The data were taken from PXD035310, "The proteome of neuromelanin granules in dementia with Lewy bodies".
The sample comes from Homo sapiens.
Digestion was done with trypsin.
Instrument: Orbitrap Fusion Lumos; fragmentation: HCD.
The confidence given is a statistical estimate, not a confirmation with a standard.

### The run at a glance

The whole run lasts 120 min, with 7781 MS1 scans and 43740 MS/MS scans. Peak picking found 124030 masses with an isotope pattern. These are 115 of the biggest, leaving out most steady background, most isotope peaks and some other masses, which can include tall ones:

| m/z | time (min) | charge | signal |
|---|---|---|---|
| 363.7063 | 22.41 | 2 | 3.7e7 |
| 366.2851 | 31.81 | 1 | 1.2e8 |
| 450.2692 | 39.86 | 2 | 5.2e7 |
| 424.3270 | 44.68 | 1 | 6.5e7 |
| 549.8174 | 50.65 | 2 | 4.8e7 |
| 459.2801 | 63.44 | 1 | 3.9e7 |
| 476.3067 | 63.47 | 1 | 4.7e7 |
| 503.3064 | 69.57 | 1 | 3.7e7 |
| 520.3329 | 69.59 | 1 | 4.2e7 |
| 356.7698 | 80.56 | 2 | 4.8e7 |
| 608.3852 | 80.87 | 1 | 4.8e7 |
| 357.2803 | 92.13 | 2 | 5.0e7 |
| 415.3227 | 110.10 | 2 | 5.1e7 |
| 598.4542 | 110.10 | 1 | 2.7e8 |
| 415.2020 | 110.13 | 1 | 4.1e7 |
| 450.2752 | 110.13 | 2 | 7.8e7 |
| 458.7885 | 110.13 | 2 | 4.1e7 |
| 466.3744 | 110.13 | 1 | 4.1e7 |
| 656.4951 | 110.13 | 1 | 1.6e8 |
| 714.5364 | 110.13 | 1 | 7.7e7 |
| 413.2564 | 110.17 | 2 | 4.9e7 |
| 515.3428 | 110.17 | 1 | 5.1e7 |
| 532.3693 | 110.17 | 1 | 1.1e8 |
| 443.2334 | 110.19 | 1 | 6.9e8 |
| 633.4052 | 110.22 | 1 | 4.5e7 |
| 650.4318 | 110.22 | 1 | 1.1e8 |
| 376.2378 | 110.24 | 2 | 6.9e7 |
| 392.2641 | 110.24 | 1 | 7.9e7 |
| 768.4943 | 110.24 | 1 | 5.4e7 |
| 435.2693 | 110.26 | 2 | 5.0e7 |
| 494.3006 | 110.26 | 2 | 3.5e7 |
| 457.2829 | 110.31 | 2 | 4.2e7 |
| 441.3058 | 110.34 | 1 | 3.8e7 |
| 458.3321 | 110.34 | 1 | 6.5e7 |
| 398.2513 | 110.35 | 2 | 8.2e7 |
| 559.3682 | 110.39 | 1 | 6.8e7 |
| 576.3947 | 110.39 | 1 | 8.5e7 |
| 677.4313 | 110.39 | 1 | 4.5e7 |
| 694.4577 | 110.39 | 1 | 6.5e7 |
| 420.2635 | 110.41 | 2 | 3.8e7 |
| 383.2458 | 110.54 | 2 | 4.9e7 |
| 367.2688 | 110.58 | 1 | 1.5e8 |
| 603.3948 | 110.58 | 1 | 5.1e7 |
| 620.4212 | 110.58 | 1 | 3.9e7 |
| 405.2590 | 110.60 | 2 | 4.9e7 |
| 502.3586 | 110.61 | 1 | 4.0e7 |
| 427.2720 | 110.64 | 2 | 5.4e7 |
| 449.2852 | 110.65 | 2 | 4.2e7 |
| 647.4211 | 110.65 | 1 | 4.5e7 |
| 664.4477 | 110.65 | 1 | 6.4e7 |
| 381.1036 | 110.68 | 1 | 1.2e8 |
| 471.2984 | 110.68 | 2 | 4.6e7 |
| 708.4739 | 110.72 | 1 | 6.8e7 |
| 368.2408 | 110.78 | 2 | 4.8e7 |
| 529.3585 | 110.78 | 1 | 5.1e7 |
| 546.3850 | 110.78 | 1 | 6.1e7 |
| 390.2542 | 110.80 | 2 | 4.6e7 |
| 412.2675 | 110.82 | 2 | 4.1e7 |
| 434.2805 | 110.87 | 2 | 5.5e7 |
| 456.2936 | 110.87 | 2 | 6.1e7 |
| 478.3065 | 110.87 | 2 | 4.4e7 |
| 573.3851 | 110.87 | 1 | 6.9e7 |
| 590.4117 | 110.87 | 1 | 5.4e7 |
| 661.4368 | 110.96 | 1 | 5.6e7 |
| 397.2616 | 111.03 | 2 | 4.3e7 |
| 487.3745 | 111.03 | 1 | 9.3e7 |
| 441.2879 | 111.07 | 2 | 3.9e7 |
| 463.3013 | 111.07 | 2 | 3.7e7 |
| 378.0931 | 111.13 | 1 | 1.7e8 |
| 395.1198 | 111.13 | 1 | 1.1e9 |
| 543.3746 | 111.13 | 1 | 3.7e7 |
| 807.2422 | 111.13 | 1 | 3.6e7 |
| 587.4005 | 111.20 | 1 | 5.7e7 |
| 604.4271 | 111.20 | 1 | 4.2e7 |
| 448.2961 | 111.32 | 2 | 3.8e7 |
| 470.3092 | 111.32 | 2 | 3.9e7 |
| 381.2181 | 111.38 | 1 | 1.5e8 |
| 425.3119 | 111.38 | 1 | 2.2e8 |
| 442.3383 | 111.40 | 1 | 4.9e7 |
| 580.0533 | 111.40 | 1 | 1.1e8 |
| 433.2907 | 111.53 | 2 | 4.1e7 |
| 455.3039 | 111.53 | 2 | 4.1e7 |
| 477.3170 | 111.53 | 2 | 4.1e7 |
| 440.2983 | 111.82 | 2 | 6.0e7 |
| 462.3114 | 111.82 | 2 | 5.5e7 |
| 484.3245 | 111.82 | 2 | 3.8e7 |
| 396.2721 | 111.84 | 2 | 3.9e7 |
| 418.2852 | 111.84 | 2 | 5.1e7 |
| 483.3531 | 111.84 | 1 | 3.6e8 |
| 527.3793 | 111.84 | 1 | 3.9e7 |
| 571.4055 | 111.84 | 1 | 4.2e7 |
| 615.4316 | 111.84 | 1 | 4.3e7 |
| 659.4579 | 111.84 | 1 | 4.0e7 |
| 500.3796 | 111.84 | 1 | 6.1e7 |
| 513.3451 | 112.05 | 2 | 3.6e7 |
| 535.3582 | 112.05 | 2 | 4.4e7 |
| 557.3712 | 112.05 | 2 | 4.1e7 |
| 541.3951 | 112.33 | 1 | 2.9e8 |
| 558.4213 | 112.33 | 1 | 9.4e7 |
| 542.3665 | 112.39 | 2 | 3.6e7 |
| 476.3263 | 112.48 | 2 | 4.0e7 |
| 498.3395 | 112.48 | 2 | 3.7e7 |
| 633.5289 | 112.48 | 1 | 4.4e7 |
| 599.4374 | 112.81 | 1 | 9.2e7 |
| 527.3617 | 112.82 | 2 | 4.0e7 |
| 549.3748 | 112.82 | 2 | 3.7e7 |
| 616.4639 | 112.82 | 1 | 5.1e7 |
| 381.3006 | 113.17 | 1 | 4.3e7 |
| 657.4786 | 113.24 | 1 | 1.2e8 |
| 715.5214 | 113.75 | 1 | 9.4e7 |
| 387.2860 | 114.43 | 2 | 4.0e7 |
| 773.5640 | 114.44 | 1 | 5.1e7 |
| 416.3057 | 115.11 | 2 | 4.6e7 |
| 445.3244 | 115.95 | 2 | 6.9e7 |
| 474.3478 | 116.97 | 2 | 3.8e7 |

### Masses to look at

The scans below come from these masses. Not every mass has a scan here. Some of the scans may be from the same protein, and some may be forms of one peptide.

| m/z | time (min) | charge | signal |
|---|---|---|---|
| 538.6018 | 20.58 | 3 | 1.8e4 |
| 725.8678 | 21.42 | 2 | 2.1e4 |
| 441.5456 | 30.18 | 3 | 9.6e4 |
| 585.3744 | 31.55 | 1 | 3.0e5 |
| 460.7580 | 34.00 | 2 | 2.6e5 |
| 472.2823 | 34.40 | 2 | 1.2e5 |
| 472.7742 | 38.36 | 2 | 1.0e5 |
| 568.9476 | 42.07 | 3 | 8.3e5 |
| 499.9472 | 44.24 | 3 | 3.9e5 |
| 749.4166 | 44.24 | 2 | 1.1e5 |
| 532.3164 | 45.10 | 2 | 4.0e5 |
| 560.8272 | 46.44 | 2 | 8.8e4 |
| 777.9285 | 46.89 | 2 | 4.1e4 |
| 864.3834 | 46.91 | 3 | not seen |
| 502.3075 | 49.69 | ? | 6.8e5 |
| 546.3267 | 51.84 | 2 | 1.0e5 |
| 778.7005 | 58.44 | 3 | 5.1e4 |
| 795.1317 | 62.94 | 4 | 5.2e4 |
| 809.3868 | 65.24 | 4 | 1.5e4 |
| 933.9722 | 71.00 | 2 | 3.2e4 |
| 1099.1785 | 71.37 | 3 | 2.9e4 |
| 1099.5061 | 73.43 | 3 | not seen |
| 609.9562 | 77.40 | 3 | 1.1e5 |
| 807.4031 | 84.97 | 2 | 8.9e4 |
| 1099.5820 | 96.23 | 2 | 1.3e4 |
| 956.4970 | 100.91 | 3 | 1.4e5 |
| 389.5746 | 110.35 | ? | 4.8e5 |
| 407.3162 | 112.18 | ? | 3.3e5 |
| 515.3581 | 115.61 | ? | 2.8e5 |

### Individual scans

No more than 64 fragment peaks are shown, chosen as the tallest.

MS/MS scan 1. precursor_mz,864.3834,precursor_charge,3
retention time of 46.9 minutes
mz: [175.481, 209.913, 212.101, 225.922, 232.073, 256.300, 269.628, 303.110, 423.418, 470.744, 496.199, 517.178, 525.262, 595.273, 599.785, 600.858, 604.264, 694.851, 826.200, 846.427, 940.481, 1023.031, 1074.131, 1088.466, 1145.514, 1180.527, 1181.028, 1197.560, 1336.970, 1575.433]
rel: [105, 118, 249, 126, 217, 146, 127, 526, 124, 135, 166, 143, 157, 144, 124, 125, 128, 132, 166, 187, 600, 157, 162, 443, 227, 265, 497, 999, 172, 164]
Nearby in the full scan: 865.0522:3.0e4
Assignments:
1197.560: y10
940.481: y8
303.110: b3
1181.028: y22^2+i
1088.466: y20^2
1180.527: y22^2
232.073: b2
470.744: y8^2
Peptide matches:
* AC[+57.0215]ALGSEQSGSSC[+57.0215]VPC[+57.0215]PPGHYIEK, probability 60%
* anything else, probability 40%

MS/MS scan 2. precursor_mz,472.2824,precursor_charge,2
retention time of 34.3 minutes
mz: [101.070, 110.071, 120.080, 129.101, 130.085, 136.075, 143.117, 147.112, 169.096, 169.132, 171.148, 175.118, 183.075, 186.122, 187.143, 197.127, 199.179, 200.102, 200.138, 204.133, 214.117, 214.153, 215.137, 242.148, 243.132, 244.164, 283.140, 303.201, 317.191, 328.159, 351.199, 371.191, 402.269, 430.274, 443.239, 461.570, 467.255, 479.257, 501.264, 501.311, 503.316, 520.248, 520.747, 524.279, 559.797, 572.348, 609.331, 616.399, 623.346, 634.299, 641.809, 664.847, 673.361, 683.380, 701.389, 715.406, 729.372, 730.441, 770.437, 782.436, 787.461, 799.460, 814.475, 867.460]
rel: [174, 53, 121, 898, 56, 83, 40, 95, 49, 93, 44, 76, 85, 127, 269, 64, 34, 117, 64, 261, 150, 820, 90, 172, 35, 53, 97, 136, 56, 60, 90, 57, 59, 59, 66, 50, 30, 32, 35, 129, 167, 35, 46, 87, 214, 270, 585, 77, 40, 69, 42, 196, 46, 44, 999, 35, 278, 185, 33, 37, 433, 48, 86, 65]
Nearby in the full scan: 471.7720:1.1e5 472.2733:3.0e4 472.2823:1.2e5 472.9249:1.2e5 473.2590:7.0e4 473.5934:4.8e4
Assignments:
129.101: a1
787.461: y8
204.133: y2
730.441: y7
503.316: y5
214.117: b2
303.201: y3
186.122: a2
147.112: y1
524.279: b5-H2O
616.399: y6
328.159: b3
402.269: y4
130.085: y1-NH3
623.346: b6-H2O
770.437: y8-NH3
Peptide matches:
* [+57.0215]-VGNLTVVGK, probability 85%
* anything else, probability 15%

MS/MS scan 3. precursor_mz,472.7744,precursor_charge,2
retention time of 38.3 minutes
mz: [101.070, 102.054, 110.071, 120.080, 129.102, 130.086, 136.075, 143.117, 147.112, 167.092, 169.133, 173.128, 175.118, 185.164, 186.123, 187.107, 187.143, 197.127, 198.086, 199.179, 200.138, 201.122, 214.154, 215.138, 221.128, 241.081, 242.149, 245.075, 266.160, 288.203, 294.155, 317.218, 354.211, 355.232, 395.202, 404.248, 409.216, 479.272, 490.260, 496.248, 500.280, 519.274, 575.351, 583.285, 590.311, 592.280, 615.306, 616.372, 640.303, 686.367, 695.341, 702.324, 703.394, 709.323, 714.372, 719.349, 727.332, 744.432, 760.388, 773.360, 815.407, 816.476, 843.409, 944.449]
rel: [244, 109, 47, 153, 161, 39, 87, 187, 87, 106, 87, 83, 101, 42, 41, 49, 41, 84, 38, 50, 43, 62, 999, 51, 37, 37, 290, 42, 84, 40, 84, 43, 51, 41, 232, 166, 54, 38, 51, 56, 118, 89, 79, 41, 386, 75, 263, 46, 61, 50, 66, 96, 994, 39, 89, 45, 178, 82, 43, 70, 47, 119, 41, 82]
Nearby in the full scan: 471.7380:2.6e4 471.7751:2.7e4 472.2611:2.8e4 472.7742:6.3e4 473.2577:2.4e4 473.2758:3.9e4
Assignments:
214.154: a2
703.394: y7
590.311: y6
242.149: b2
101.070: a1
404.248: y4
129.102: y1-H2O
816.476: y8
519.274: y5
147.112: y1
686.367: y7-NH3
317.218: y3
355.232: b3
130.086: y1-NH3
Peptide matches:
* [+57.0215]-ALIADSGLK, probability 85%
* anything else, probability 15%

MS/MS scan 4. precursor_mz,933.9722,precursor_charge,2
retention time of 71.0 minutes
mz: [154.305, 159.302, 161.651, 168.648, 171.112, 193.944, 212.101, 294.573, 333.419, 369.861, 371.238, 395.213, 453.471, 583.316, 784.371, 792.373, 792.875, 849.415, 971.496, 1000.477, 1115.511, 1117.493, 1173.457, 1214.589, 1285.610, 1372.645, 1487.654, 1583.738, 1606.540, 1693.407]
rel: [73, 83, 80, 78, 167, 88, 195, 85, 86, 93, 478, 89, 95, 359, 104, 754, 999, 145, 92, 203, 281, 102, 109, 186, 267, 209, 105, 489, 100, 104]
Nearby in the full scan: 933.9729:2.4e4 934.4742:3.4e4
Assignments:
792.875: y15^2+i
792.373: y15^2
1583.738: y15
371.238: y3
583.316: y5
1115.511: y10
1285.610: y12
1372.645: y13
1000.477: y9
212.101: int(PN)
171.112: b2
Peptide matches:
* VAIPNSAVDC[+57.0215]SGLPDPVR, probability 99%

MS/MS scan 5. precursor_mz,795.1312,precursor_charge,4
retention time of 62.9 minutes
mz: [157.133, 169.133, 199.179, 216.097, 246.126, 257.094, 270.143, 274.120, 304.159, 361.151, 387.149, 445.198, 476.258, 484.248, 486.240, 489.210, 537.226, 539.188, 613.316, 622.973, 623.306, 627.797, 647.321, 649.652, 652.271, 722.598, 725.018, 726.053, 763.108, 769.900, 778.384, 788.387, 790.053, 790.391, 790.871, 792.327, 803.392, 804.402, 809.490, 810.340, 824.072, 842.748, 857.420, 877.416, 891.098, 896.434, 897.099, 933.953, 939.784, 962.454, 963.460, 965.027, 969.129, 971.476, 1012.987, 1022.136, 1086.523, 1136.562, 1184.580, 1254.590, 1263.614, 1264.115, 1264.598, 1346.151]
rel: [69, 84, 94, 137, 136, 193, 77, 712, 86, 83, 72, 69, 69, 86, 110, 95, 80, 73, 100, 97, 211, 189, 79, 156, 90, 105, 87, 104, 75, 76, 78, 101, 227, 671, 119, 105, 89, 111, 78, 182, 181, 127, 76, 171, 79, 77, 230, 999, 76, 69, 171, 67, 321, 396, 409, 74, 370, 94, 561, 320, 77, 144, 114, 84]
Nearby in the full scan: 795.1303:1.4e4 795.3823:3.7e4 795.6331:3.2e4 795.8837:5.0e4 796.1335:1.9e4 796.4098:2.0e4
Assignments:
933.953: y18^2
274.120: b2
1184.580: y23^2
1012.987: y20^2
971.476: y9
1086.523: y21^2
1254.590: y12
897.099: y26^3
790.053: y23^3
623.306: y18^3+i
627.797: y12^2
810.340: b7
1264.115: b25-H2O^2
216.097: int(SQ)
246.126: a2
842.748: y25^3
790.871: prec-NH3^4
1264.598: b25-NH3^2
486.240: y9^2
792.327: b7-H2O
788.387: y15^2
613.316: int(PGHALH)
622.973: y18^3
489.210: b4
652.271: b5
803.392: y7
304.159: y2
361.151: b3
1263.614: y25^2
939.784: y27^3
1022.136: y29^3
539.188: int(C[+57.0215]SQY)
387.149: int(GEAE)
962.454: b18^2
476.258: int(PGHAL)
Peptide matches:
* LC[+57.0215]SQYGTPVFSAPGHALHPGEPALGEAEER, probability 90%

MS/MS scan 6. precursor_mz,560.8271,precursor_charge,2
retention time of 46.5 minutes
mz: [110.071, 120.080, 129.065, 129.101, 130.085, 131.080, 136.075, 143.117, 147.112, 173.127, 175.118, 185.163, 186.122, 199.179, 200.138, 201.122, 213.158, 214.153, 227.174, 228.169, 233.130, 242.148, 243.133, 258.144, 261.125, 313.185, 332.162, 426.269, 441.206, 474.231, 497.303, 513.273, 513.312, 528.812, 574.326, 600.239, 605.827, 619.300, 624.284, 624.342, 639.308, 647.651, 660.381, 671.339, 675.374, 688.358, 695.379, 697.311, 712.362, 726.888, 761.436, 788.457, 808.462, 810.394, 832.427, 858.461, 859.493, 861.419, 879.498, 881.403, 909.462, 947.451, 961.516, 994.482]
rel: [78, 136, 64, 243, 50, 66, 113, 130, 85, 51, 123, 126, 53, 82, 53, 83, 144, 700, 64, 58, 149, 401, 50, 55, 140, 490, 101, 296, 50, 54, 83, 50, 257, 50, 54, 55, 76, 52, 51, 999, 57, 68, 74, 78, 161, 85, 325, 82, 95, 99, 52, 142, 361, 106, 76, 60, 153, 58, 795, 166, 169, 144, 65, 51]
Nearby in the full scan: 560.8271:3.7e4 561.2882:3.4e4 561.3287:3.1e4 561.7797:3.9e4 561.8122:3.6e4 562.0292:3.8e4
Assignments:
624.342: y6
879.498: y9
214.153: a2
313.185: b3
242.148: b2
808.462: y8
695.379: y7
426.269: b4
175.118: y1
497.303: b5
129.065: b1
Peptide matches:
* [+57.0215]-ALALAPGPPTR, probability 85%
* anything else, probability 15%

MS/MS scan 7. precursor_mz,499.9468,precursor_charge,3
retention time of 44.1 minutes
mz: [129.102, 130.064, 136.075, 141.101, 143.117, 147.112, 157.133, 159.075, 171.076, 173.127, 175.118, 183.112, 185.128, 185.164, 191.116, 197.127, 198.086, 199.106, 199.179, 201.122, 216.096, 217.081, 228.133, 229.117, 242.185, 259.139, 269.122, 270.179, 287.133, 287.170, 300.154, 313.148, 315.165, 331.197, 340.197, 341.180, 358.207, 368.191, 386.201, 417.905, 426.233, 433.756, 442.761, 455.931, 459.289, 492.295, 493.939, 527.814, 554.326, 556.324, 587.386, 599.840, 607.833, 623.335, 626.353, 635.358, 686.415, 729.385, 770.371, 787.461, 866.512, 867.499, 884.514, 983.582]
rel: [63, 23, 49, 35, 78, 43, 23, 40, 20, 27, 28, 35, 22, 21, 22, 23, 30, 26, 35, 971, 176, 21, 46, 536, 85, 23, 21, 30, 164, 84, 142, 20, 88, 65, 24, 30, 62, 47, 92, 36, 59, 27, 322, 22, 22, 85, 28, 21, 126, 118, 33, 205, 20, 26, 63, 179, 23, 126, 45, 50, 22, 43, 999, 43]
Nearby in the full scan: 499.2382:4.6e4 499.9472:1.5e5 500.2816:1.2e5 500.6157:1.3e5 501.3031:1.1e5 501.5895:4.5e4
Assignments:
884.514: y8
201.122: a2
229.117: b2
442.761: y8^2
599.840: y12^2
635.358: y13^2
216.096: int(TN)
287.133: int(ASGA)
300.154: b3
554.326: int(PTNLK)
556.324: y11^2
315.165: int(SGAV)
242.185: int(LK)
492.295: y9^2
331.197: y3
626.353: y13-H2O^2
129.102: y1-H2O
426.233: int(PTNL)
787.461: y7
228.133: int(NL)
983.582: y9
147.112: y1
159.075: int(AS)
198.086: int(TN-H2O)
493.939: prec-H2O^3
433.756: y8-H2O^2
199.106: int(PT)
197.127: int(VP)
157.133: int(LA-CO)
686.415: y6
866.512: y8-H2O
459.289: y4
185.128: int(LA)
527.814: y10^2
313.148: int(PTN)
Peptide matches:
* DLASGAVPTNLKPSK, probability 99%

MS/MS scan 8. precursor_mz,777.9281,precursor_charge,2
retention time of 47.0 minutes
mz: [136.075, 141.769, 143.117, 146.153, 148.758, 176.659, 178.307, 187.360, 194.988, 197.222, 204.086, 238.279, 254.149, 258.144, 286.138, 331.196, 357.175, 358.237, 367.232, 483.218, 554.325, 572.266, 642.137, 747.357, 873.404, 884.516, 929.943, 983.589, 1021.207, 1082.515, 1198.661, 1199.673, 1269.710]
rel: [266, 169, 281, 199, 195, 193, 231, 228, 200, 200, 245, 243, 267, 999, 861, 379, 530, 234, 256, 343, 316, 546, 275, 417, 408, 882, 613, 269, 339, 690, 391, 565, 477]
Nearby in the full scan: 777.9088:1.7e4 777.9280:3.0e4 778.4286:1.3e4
Assignments:
258.144: a2
884.516: y8
286.138: b2
572.266: b6
357.175: b3
1269.710: y13
331.196: y3
483.218: b5-H2O
554.325: int(PTNLK)
983.589: y9
Peptide matches:
* [+57.0215]-DLASGAVPTNLKPSK, probability 30%
* D[+57.0215]LASGAVPTNLKPSK, probability 5%
* anything else, probability 65%
The peaks do not settle the modification site.

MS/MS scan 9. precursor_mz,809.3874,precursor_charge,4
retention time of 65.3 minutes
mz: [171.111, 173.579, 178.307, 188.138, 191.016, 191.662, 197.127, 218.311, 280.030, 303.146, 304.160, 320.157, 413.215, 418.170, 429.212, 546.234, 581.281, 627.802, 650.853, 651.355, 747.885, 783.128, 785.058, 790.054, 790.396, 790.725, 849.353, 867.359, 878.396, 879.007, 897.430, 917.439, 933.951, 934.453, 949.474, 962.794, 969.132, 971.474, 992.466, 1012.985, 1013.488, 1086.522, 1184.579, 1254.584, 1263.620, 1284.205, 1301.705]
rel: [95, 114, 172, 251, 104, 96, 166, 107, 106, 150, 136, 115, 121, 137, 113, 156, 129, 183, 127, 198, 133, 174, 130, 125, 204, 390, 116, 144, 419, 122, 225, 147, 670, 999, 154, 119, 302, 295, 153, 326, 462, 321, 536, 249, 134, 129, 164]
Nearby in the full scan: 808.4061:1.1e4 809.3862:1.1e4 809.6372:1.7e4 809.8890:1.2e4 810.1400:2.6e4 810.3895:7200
Assignments:
934.453: y18^2+i
933.951: y18^2
1184.579: y23^2
1013.488: y20^2+i
1012.985: y20^2
1086.522: y21^2
971.474: y9
1254.584: y12
627.802: y12^2
546.234: b4
303.146: a2
867.359: b7
418.170: b3
304.160: y2
1263.620: y25^2
790.054: y23^3
849.353: b7-H2O
171.111: b1
Peptide matches:
* [+57.0215]-LC[+57.0215]SQYGTPVFSAPGHALHPGEPALGEAEER, probability 40%
* anything else, probability 60%

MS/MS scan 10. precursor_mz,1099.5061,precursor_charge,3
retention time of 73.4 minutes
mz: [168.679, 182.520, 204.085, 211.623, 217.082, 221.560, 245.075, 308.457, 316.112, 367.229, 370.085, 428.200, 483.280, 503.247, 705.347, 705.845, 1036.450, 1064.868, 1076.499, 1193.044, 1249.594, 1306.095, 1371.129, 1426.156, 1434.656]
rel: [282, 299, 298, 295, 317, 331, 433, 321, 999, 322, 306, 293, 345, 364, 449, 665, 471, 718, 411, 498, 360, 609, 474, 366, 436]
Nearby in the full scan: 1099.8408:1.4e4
Assignments:
316.112: b3
1306.095: y22^2
1036.450: y17^2
1434.656: y12
245.075: b2
1076.499: y9
217.082: a2
Peptide matches:
* DEALEQNIQALEENHQTQEQ[+0.9840]ESLVQEDK, probability 25%
* DEALEQNIQALEENHQTQEQESLVQ[+0.9840]EDK, probability 20%
* DEALEQNIQALEEN[+0.9840]HQTQEQESLVQEDK, probability 5%
* anything else, probability 50%
The peaks do not settle the modification site.

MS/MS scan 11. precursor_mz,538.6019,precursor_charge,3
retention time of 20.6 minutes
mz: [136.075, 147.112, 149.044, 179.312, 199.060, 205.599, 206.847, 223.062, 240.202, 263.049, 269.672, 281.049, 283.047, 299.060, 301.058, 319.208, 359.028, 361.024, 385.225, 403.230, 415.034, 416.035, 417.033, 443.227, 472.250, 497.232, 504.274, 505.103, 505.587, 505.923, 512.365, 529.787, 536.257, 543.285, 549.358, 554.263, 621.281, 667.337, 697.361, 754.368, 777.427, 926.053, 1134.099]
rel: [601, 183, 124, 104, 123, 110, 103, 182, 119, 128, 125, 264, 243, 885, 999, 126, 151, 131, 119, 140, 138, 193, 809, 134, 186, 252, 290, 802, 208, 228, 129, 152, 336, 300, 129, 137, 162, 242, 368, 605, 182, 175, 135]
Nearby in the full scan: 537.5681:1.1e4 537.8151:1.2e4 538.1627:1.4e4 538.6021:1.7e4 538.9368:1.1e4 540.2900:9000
Assignments:
754.368: y7
136.075: imm Y
697.361: b7
536.257: y10^2
543.285: b5
504.274: y5
667.337: y6
472.250: b4
147.112: y1
403.230: y4
Peptide matches:
* [+57.0215]-KTGQAPGYSYTAANK, probability 55%
* K[+57.0215]TGQAPGYSYTAANK, probability 10%
* anything else, probability 35%
The peaks do not settle the modification site.

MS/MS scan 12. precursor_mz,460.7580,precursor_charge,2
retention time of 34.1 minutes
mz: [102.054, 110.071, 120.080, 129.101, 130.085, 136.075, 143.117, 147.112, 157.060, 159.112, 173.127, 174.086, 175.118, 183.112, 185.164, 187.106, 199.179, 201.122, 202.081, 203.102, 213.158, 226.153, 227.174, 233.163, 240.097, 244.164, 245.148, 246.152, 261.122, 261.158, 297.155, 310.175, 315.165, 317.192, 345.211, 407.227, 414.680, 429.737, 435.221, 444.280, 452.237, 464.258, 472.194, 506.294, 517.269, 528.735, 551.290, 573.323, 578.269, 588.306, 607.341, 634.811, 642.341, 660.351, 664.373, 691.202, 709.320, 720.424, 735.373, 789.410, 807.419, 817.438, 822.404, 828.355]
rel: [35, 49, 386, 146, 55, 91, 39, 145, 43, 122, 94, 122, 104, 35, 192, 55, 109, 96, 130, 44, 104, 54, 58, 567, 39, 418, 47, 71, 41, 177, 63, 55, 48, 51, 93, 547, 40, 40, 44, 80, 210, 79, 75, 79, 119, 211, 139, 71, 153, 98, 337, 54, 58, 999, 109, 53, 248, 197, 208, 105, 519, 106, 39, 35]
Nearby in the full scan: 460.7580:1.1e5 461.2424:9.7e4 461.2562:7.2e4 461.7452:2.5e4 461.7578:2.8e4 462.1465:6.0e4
Assignments:
660.351: y6
233.163: a2
807.419: y7
244.164: y2
120.080: imm F
261.158: b2
129.101: y1-H2O
147.112: y1
789.410: y7-H2O
201.122: int(VT)
173.127: int(VT-CO)
345.211: y3
444.280: y4
573.323: y5
642.341: y6-H2O
130.085: y1-NH3
226.153: y2-H2O
102.054: imm E
183.112: int(VT-H2O)
Peptide matches:
* IFSEVTPK, probability 99%
Likely interfering peptide: NSITVPYK [z=2] - b2 202.081, y2 310.175, b3 315.165, y3 407.227, y4 506.294, y5 607.341, y6 720.424

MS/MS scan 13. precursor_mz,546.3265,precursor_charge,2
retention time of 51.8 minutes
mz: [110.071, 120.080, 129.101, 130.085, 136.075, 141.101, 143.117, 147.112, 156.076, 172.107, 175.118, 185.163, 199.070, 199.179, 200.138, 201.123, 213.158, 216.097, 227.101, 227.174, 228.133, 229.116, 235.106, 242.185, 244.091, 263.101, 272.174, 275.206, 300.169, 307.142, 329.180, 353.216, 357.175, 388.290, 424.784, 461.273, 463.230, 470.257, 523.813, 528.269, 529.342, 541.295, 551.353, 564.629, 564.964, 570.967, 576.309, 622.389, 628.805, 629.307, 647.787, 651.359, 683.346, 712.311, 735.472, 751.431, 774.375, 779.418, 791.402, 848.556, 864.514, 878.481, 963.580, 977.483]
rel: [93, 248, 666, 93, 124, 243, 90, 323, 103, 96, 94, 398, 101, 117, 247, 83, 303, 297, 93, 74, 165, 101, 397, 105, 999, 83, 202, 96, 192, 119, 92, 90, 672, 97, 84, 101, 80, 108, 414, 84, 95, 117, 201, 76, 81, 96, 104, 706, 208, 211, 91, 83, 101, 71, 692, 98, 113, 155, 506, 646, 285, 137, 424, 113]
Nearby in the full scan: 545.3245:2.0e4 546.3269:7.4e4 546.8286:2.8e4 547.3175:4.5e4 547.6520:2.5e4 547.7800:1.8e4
Assignments:
244.091: b2
622.389: y5
735.472: y6
357.175: b3
129.101: y1-H2O
848.556: y7
963.580: y8
235.106: int(AY)
147.112: y1
216.097: a2
551.353: y4
136.075: imm Y
541.295: b5
199.179: int(LI-CO)
470.257: b4
242.185: int(LK)
229.116: int(DL)
461.273: int(LIAY)
388.290: y3
275.206: y2
130.085: y1-NH3
329.180: a3
424.784: y7^2
201.123: int(DL-CO)
227.174: int(LI)
Peptide matches:
* [+57.0215]-ADLIAYLKK, probability 85%
* anything else, probability 15%

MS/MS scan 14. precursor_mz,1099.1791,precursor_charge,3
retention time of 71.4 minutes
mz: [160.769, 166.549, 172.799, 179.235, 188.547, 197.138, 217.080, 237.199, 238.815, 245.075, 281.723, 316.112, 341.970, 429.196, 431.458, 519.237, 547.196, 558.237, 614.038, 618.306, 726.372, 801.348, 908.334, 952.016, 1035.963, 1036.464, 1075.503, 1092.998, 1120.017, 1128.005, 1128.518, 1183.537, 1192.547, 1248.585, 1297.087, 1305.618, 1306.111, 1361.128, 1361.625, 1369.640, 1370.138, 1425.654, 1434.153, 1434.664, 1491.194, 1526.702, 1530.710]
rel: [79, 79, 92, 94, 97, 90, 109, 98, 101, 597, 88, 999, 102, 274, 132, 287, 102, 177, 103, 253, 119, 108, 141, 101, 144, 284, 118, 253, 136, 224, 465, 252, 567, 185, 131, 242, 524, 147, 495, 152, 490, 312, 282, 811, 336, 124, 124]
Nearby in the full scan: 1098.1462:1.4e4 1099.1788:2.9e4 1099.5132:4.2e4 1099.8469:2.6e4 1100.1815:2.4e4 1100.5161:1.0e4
Assignments:
316.112: b3
1434.664: y24^2+i
245.075: b2
1306.111: y22^2+i
1425.654: y24-NH3^2
519.237: y4
1036.464: y17^2+i
1434.153: y24^2
429.196: b4
618.306: y5
1183.537: y20-NH3^2
1305.618: y22^2
1248.585: y21^2
558.237: b5
1369.640: y23^2
1361.128: y23-NH3^2
1035.963: y17^2
1297.087: y22-NH3^2
217.080: a2
Peptide matches:
* DEALEQNIQALEENHQTQEQESLVQEDK, probability 90%

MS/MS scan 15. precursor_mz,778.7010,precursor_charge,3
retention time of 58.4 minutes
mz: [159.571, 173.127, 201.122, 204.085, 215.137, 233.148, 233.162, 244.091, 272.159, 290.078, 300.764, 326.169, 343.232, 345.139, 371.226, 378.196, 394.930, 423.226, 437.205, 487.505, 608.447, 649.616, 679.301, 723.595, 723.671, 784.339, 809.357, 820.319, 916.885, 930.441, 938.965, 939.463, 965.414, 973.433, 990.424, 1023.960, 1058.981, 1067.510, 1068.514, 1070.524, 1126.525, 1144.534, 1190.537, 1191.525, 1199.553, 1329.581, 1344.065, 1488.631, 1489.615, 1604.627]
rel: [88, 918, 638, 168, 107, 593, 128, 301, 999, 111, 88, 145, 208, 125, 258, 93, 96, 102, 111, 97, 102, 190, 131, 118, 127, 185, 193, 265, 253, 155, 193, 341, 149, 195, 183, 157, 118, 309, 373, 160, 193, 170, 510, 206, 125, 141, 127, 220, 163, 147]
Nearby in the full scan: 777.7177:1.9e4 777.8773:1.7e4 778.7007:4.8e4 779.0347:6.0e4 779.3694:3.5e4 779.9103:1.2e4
Assignments:
272.159: b3
173.127: a2
201.122: b2
233.148: y2
1190.537: b11
244.091: int(QD)
371.226: b4
343.232: a4
973.433: y9-NH3
1126.525: y11-H2O
809.357: b16^2
1144.534: y11
345.139: int(DQT)
290.078: int(C[+57.0215]E)
215.137: y2-H2O
Peptide matches:
* SLAVC[+57.0215]EESSARPGGESLQDQTL, probability 90%

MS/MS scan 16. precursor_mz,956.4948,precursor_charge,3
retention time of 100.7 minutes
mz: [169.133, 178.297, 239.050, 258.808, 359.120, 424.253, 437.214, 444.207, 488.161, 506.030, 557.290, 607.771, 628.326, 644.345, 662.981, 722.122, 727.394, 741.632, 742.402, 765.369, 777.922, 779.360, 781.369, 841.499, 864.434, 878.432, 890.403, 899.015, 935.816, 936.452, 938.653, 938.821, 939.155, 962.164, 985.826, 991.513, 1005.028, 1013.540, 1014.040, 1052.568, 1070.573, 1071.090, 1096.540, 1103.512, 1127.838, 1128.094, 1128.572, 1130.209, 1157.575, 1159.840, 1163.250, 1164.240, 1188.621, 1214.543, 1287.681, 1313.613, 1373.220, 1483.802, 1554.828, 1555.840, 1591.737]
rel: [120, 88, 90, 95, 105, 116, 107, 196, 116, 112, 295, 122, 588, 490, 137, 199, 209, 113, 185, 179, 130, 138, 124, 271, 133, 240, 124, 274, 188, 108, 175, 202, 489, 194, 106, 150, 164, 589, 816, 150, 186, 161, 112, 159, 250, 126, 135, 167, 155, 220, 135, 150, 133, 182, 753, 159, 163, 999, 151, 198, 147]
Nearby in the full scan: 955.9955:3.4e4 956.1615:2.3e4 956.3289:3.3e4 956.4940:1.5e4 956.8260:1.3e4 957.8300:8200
Assignments:
1483.802: y14
1287.681: y12
628.326: b6
644.345: y12^2
557.290: b5
727.394: b7
1555.840: y15+i
444.207: b4
742.402: y14^2
1214.543: b11
765.369: y7
1313.613: b12
1554.828: y15
864.434: y8
777.922: y15^2
424.253: int(VPLN)
488.161: int(EDDQ)
359.120: int(DDQ)
Peptide matches:
* [+57.0215]-LSDALAVEDDQVAPVPLNVVETSSSVR, probability 30%
* anything else, probability 70%

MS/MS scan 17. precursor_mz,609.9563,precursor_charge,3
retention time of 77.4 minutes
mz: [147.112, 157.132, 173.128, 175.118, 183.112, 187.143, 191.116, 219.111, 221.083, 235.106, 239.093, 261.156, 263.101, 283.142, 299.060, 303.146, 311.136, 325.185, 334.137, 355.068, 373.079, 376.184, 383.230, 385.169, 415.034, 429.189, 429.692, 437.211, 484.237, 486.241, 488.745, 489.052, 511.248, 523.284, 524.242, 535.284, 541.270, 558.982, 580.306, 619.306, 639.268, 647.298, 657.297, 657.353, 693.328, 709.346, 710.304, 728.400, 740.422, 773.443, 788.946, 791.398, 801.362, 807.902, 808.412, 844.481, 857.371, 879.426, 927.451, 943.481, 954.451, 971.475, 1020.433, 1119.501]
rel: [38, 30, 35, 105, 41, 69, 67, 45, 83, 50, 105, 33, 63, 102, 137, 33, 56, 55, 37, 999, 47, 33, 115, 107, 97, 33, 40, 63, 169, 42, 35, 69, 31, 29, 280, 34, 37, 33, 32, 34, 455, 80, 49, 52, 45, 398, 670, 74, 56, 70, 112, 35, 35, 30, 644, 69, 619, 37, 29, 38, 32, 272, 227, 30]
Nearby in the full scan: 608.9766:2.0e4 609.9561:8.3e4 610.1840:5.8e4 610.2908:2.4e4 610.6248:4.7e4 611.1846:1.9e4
Assignments: none made
Peptide matches: no peptide assigned

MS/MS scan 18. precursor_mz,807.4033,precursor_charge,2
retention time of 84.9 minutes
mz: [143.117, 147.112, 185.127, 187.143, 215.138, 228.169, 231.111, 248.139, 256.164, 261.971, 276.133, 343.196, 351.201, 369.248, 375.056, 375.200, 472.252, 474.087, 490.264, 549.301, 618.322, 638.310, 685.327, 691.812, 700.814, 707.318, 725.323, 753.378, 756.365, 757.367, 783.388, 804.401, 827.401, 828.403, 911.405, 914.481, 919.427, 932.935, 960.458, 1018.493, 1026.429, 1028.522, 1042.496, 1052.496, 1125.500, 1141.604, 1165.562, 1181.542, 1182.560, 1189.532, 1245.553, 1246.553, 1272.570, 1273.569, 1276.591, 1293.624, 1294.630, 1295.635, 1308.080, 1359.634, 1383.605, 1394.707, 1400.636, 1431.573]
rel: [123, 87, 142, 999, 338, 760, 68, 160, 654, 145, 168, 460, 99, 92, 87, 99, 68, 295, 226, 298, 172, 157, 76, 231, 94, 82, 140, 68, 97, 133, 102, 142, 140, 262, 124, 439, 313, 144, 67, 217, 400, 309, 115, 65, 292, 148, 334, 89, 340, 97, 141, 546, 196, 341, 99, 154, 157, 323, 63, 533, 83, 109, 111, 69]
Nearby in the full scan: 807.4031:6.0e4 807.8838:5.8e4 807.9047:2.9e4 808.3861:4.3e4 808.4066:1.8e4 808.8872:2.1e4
Assignments: none made
Peptide matches: unknown

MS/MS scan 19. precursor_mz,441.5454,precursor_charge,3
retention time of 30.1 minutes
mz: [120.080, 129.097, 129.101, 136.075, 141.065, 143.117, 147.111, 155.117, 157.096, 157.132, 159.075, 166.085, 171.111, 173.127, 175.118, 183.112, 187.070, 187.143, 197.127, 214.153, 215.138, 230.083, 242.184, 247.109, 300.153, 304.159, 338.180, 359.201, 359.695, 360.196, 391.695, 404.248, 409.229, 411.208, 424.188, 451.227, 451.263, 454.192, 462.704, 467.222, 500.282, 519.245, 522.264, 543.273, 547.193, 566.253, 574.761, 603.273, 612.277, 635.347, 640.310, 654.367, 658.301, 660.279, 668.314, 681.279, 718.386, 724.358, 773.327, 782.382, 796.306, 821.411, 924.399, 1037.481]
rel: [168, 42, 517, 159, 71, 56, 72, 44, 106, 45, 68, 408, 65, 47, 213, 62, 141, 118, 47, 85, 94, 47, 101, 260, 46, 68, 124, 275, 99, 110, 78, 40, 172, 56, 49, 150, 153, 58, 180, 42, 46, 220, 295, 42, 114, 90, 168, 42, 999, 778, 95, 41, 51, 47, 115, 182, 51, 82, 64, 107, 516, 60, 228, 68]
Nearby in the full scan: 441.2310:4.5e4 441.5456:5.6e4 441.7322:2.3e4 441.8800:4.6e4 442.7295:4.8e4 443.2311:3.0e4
Assignments:
612.277: y10^2
129.101: a2
796.306: y6
924.399: y7
519.245: y8^2
175.118: y1
681.279: y5
462.704: y7^2
120.080: imm F
574.761: b10^2
451.227: y3
187.070: int(GE)
157.096: b2
242.184: int(LK)
566.253: y4
1037.481: y8
159.075: int(GE-CO)
304.159: y2
454.192: y7-NH3^2
300.153: int(GEL)
603.273: y10-H2O^2
Peptide matches:
* VGELKDDDFER, probability 99%

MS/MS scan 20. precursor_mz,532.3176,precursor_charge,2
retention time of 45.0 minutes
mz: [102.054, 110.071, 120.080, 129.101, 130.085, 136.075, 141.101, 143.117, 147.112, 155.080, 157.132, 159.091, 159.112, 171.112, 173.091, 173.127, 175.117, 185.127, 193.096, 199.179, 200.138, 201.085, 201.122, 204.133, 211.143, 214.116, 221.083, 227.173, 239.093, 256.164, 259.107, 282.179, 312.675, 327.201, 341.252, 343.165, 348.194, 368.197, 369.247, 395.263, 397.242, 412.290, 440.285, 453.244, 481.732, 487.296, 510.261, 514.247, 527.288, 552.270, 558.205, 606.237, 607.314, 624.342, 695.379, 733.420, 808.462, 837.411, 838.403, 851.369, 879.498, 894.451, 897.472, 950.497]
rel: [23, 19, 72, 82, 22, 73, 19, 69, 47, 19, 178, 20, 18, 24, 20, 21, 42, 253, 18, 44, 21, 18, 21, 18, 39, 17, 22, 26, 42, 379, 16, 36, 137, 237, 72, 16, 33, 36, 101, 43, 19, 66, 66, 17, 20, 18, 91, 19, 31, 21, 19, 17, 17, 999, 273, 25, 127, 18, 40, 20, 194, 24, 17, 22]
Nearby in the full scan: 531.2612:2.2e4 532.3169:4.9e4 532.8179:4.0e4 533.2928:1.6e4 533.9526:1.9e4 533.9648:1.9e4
Against scan 6, the neutral mass is about 57.02 Da lighter. Recurring here: that scan's y1, y6, y7, y8 and y9. Moved by the same mass: that scan's b2 to 185.127, b3 to 256.164, b4 to 369.247, b5 to 440.285.
Assignments:
624.342: y6
256.164: b3
695.379: y7
185.127: b2
879.498: y9
157.132: a2
312.675: y6^2
808.462: y8
369.247: b4
510.261: y5-NH3
341.252: a4
440.285: b5
412.290: a5
175.117: y1
282.179: int(LAP)
348.194: y7^2
527.288: y5
155.080: int(PG)
453.244: y4-NH3
607.314: y6-NH3
Peptide matches:
* ALALAPGPPTR, probability 99%

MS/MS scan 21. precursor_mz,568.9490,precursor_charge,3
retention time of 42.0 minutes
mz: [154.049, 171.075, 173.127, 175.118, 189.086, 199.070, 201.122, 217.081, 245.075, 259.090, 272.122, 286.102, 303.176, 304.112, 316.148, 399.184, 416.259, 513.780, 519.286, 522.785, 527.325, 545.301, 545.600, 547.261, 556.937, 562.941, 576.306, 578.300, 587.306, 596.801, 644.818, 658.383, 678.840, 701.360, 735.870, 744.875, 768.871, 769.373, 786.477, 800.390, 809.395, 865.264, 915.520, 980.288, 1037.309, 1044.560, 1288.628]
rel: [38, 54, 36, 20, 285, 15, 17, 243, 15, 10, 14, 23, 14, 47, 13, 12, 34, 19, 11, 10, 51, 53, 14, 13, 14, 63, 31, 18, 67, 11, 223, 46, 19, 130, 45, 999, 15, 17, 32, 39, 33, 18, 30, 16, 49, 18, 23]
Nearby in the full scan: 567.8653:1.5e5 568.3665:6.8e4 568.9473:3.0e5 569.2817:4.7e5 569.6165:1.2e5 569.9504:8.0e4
Assignments:
744.875: y12^2
189.086: a2
217.081: b2
644.818: y10^2
701.360: y11^2
587.306: y9^2
562.941: prec-H2O^3
545.301: y4
304.112: b3
658.383: y5
735.870: y12-H2O^2
800.390: y13-H2O^2
173.127: int(SL-CO)
416.259: y3
809.395: y13^2
786.477: y6
915.520: y7
286.102: b3-H2O
1288.628: y10
175.118: y1
513.780: y8-H2O^2
578.300: y9-H2O^2
1044.560: y8
201.122: int(SL)
199.070: b2-H2O
245.075: int(DE)
303.176: y2
316.148: int(SLD)
399.184: b4-H2O
259.090: int(EE)
522.785: y8^2
Peptide matches:
* SESLDEEEKLELQR, probability 99%

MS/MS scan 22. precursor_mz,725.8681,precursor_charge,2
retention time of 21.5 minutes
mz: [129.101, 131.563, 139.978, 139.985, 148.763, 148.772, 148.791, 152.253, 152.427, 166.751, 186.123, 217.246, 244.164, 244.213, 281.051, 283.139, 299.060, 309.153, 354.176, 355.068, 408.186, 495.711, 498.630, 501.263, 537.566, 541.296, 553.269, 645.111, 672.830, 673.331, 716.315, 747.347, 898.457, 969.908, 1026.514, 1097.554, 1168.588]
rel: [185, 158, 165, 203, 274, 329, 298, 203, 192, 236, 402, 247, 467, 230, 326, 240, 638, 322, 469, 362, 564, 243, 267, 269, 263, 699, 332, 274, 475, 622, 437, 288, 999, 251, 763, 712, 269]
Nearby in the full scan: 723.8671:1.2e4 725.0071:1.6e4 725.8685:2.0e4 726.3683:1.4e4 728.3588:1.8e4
Assignments:
898.457: y10
1026.514: y11
1097.554: y12
541.296: y5
354.176: b4
244.164: y2
553.269: b6
1168.588: y13
283.139: b3
129.101: y1-H2O
Peptide matches:
* [+57.0215]-GPAAAQGSAAAPAEPK, probability 35%
* anything else, probability 65%

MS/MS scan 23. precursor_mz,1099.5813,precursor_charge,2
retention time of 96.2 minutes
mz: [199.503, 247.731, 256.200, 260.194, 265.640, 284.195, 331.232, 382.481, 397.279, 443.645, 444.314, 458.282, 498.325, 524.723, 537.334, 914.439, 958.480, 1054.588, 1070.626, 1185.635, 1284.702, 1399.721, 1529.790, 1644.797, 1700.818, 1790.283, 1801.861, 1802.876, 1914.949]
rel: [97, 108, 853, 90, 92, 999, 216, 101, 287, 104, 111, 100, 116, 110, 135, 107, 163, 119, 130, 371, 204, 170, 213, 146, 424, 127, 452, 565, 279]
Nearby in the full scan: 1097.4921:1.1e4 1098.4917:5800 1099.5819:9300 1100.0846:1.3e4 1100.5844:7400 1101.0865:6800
Assignments:
284.195: b2
256.200: a2
1802.876: y17+i
1801.861: y17
1700.818: y16
1185.635: y11
397.279: b3
1914.949: y18
331.232: y3
1284.702: y12
1399.721: y13
537.334: b5-H2O
1070.626: y10
498.325: b4
444.314: y4
914.439: b8
260.194: y2
Peptide matches:
* [+57.0215]-IIITGDEDVDQDQALALAIK, probability 70%
* anything else, probability 30%

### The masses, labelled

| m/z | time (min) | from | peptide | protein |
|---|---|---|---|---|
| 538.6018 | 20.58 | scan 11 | [+57.0215]-KTGQAPGYSYTAANK (uncertain) | CYCS, if the peptide is right |
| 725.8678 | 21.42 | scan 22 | [+57.0215]-GPAAAQGSAAAPAEPK (only a guess) | UBQLN2, if the peptide is right |
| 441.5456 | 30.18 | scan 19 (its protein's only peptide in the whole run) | VGELKDDDFER | MAP2K2 (rests on one peptide) |
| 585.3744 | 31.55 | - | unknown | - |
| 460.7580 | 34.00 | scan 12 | IFSEVTPK | SIRT2 |
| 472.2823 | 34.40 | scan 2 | [+57.0215]-VGNLTVVGK | GOT1 |
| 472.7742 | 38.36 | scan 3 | [+57.0215]-ALIADSGLK | SUCLA2 |
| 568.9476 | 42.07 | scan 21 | SESLDEEEKLELQR | ARPP21 (or a close relative) |
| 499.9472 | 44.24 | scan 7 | DLASGAVPTNLKPSK | MAP1A |
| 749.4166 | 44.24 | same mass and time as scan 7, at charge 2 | DLASGAVPTNLKPSK | MAP1A |
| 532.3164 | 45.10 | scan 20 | ALALAPGPPTR | MAP1A |
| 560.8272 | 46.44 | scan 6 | [+57.0215]-ALALAPGPPTR | MAP1A |
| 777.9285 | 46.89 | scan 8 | [+57.0215]-DLASGAVPTNLKPSK (only a guess) | MAP1A, if the peptide is right |
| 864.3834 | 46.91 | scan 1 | AC[+57.0215]ALGSEQSGSSC[+57.0215]VPC[+57.0215]PPGHYIEK (uncertain) | ELAPOR2, if the peptide is right |
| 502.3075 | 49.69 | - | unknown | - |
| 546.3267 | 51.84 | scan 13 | [+57.0215]-ADLIAYLKK | CYCS |
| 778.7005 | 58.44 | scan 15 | SLAVC[+57.0215]EESSARPGGESLQDQTL | ARPP21 |
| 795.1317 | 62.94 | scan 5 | LC[+57.0215]SQYGTPVFSAPGHALHPGEPALGEAEER | MAP1A |
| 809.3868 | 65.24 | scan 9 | [+57.0215]-LC[+57.0215]SQYGTPVFSAPGHALHPGEPALGEAEER (only a guess) | MAP1A, if the peptide is right |
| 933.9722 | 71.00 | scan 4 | VAIPNSAVDC[+57.0215]SGLPDPVR | ELAPOR2 |
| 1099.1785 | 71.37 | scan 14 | DEALEQNIQALEENHQTQEQESLVQEDK | MAP1A |
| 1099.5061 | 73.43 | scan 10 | DEALEQNIQALEENHQTQEQ[+0.9840]ESLVQEDK (only a guess) | MAP1A, if the peptide is right |
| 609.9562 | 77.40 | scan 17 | unknown | - |
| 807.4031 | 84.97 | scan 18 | unknown | - |
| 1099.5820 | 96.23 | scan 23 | [+57.0215]-IIITGDEDVDQDQALALAIK (uncertain) | EPB41L1, if the peptide is right |
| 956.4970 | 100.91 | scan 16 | [+57.0215]-LSDALAVEDDQVAPVPLNVVETSSSVR (only a guess) | KTN1, if the peptide is right |
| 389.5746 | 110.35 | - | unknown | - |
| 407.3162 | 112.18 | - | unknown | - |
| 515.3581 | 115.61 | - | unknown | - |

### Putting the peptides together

- Scans 5, 6, 7, 14 and 20: 4 peptides of Microtubule-associated protein 1A (MAP1A, P78559). These scans cover residues 298-312, 954-983, 1562-1589 and 2201-2211 of its 2803 residues. Scans 8, 9 and 10 may belong here too.
- Scans 15 and 21: 2 peptides of Isoform 2 of cAMP-regulated phosphoprotein 21 (ARPP21, Q9UBL0-2). These scans cover residues 31-44 and 68-89 of its 89 residues. 1 of the peptides could also come from a close relative.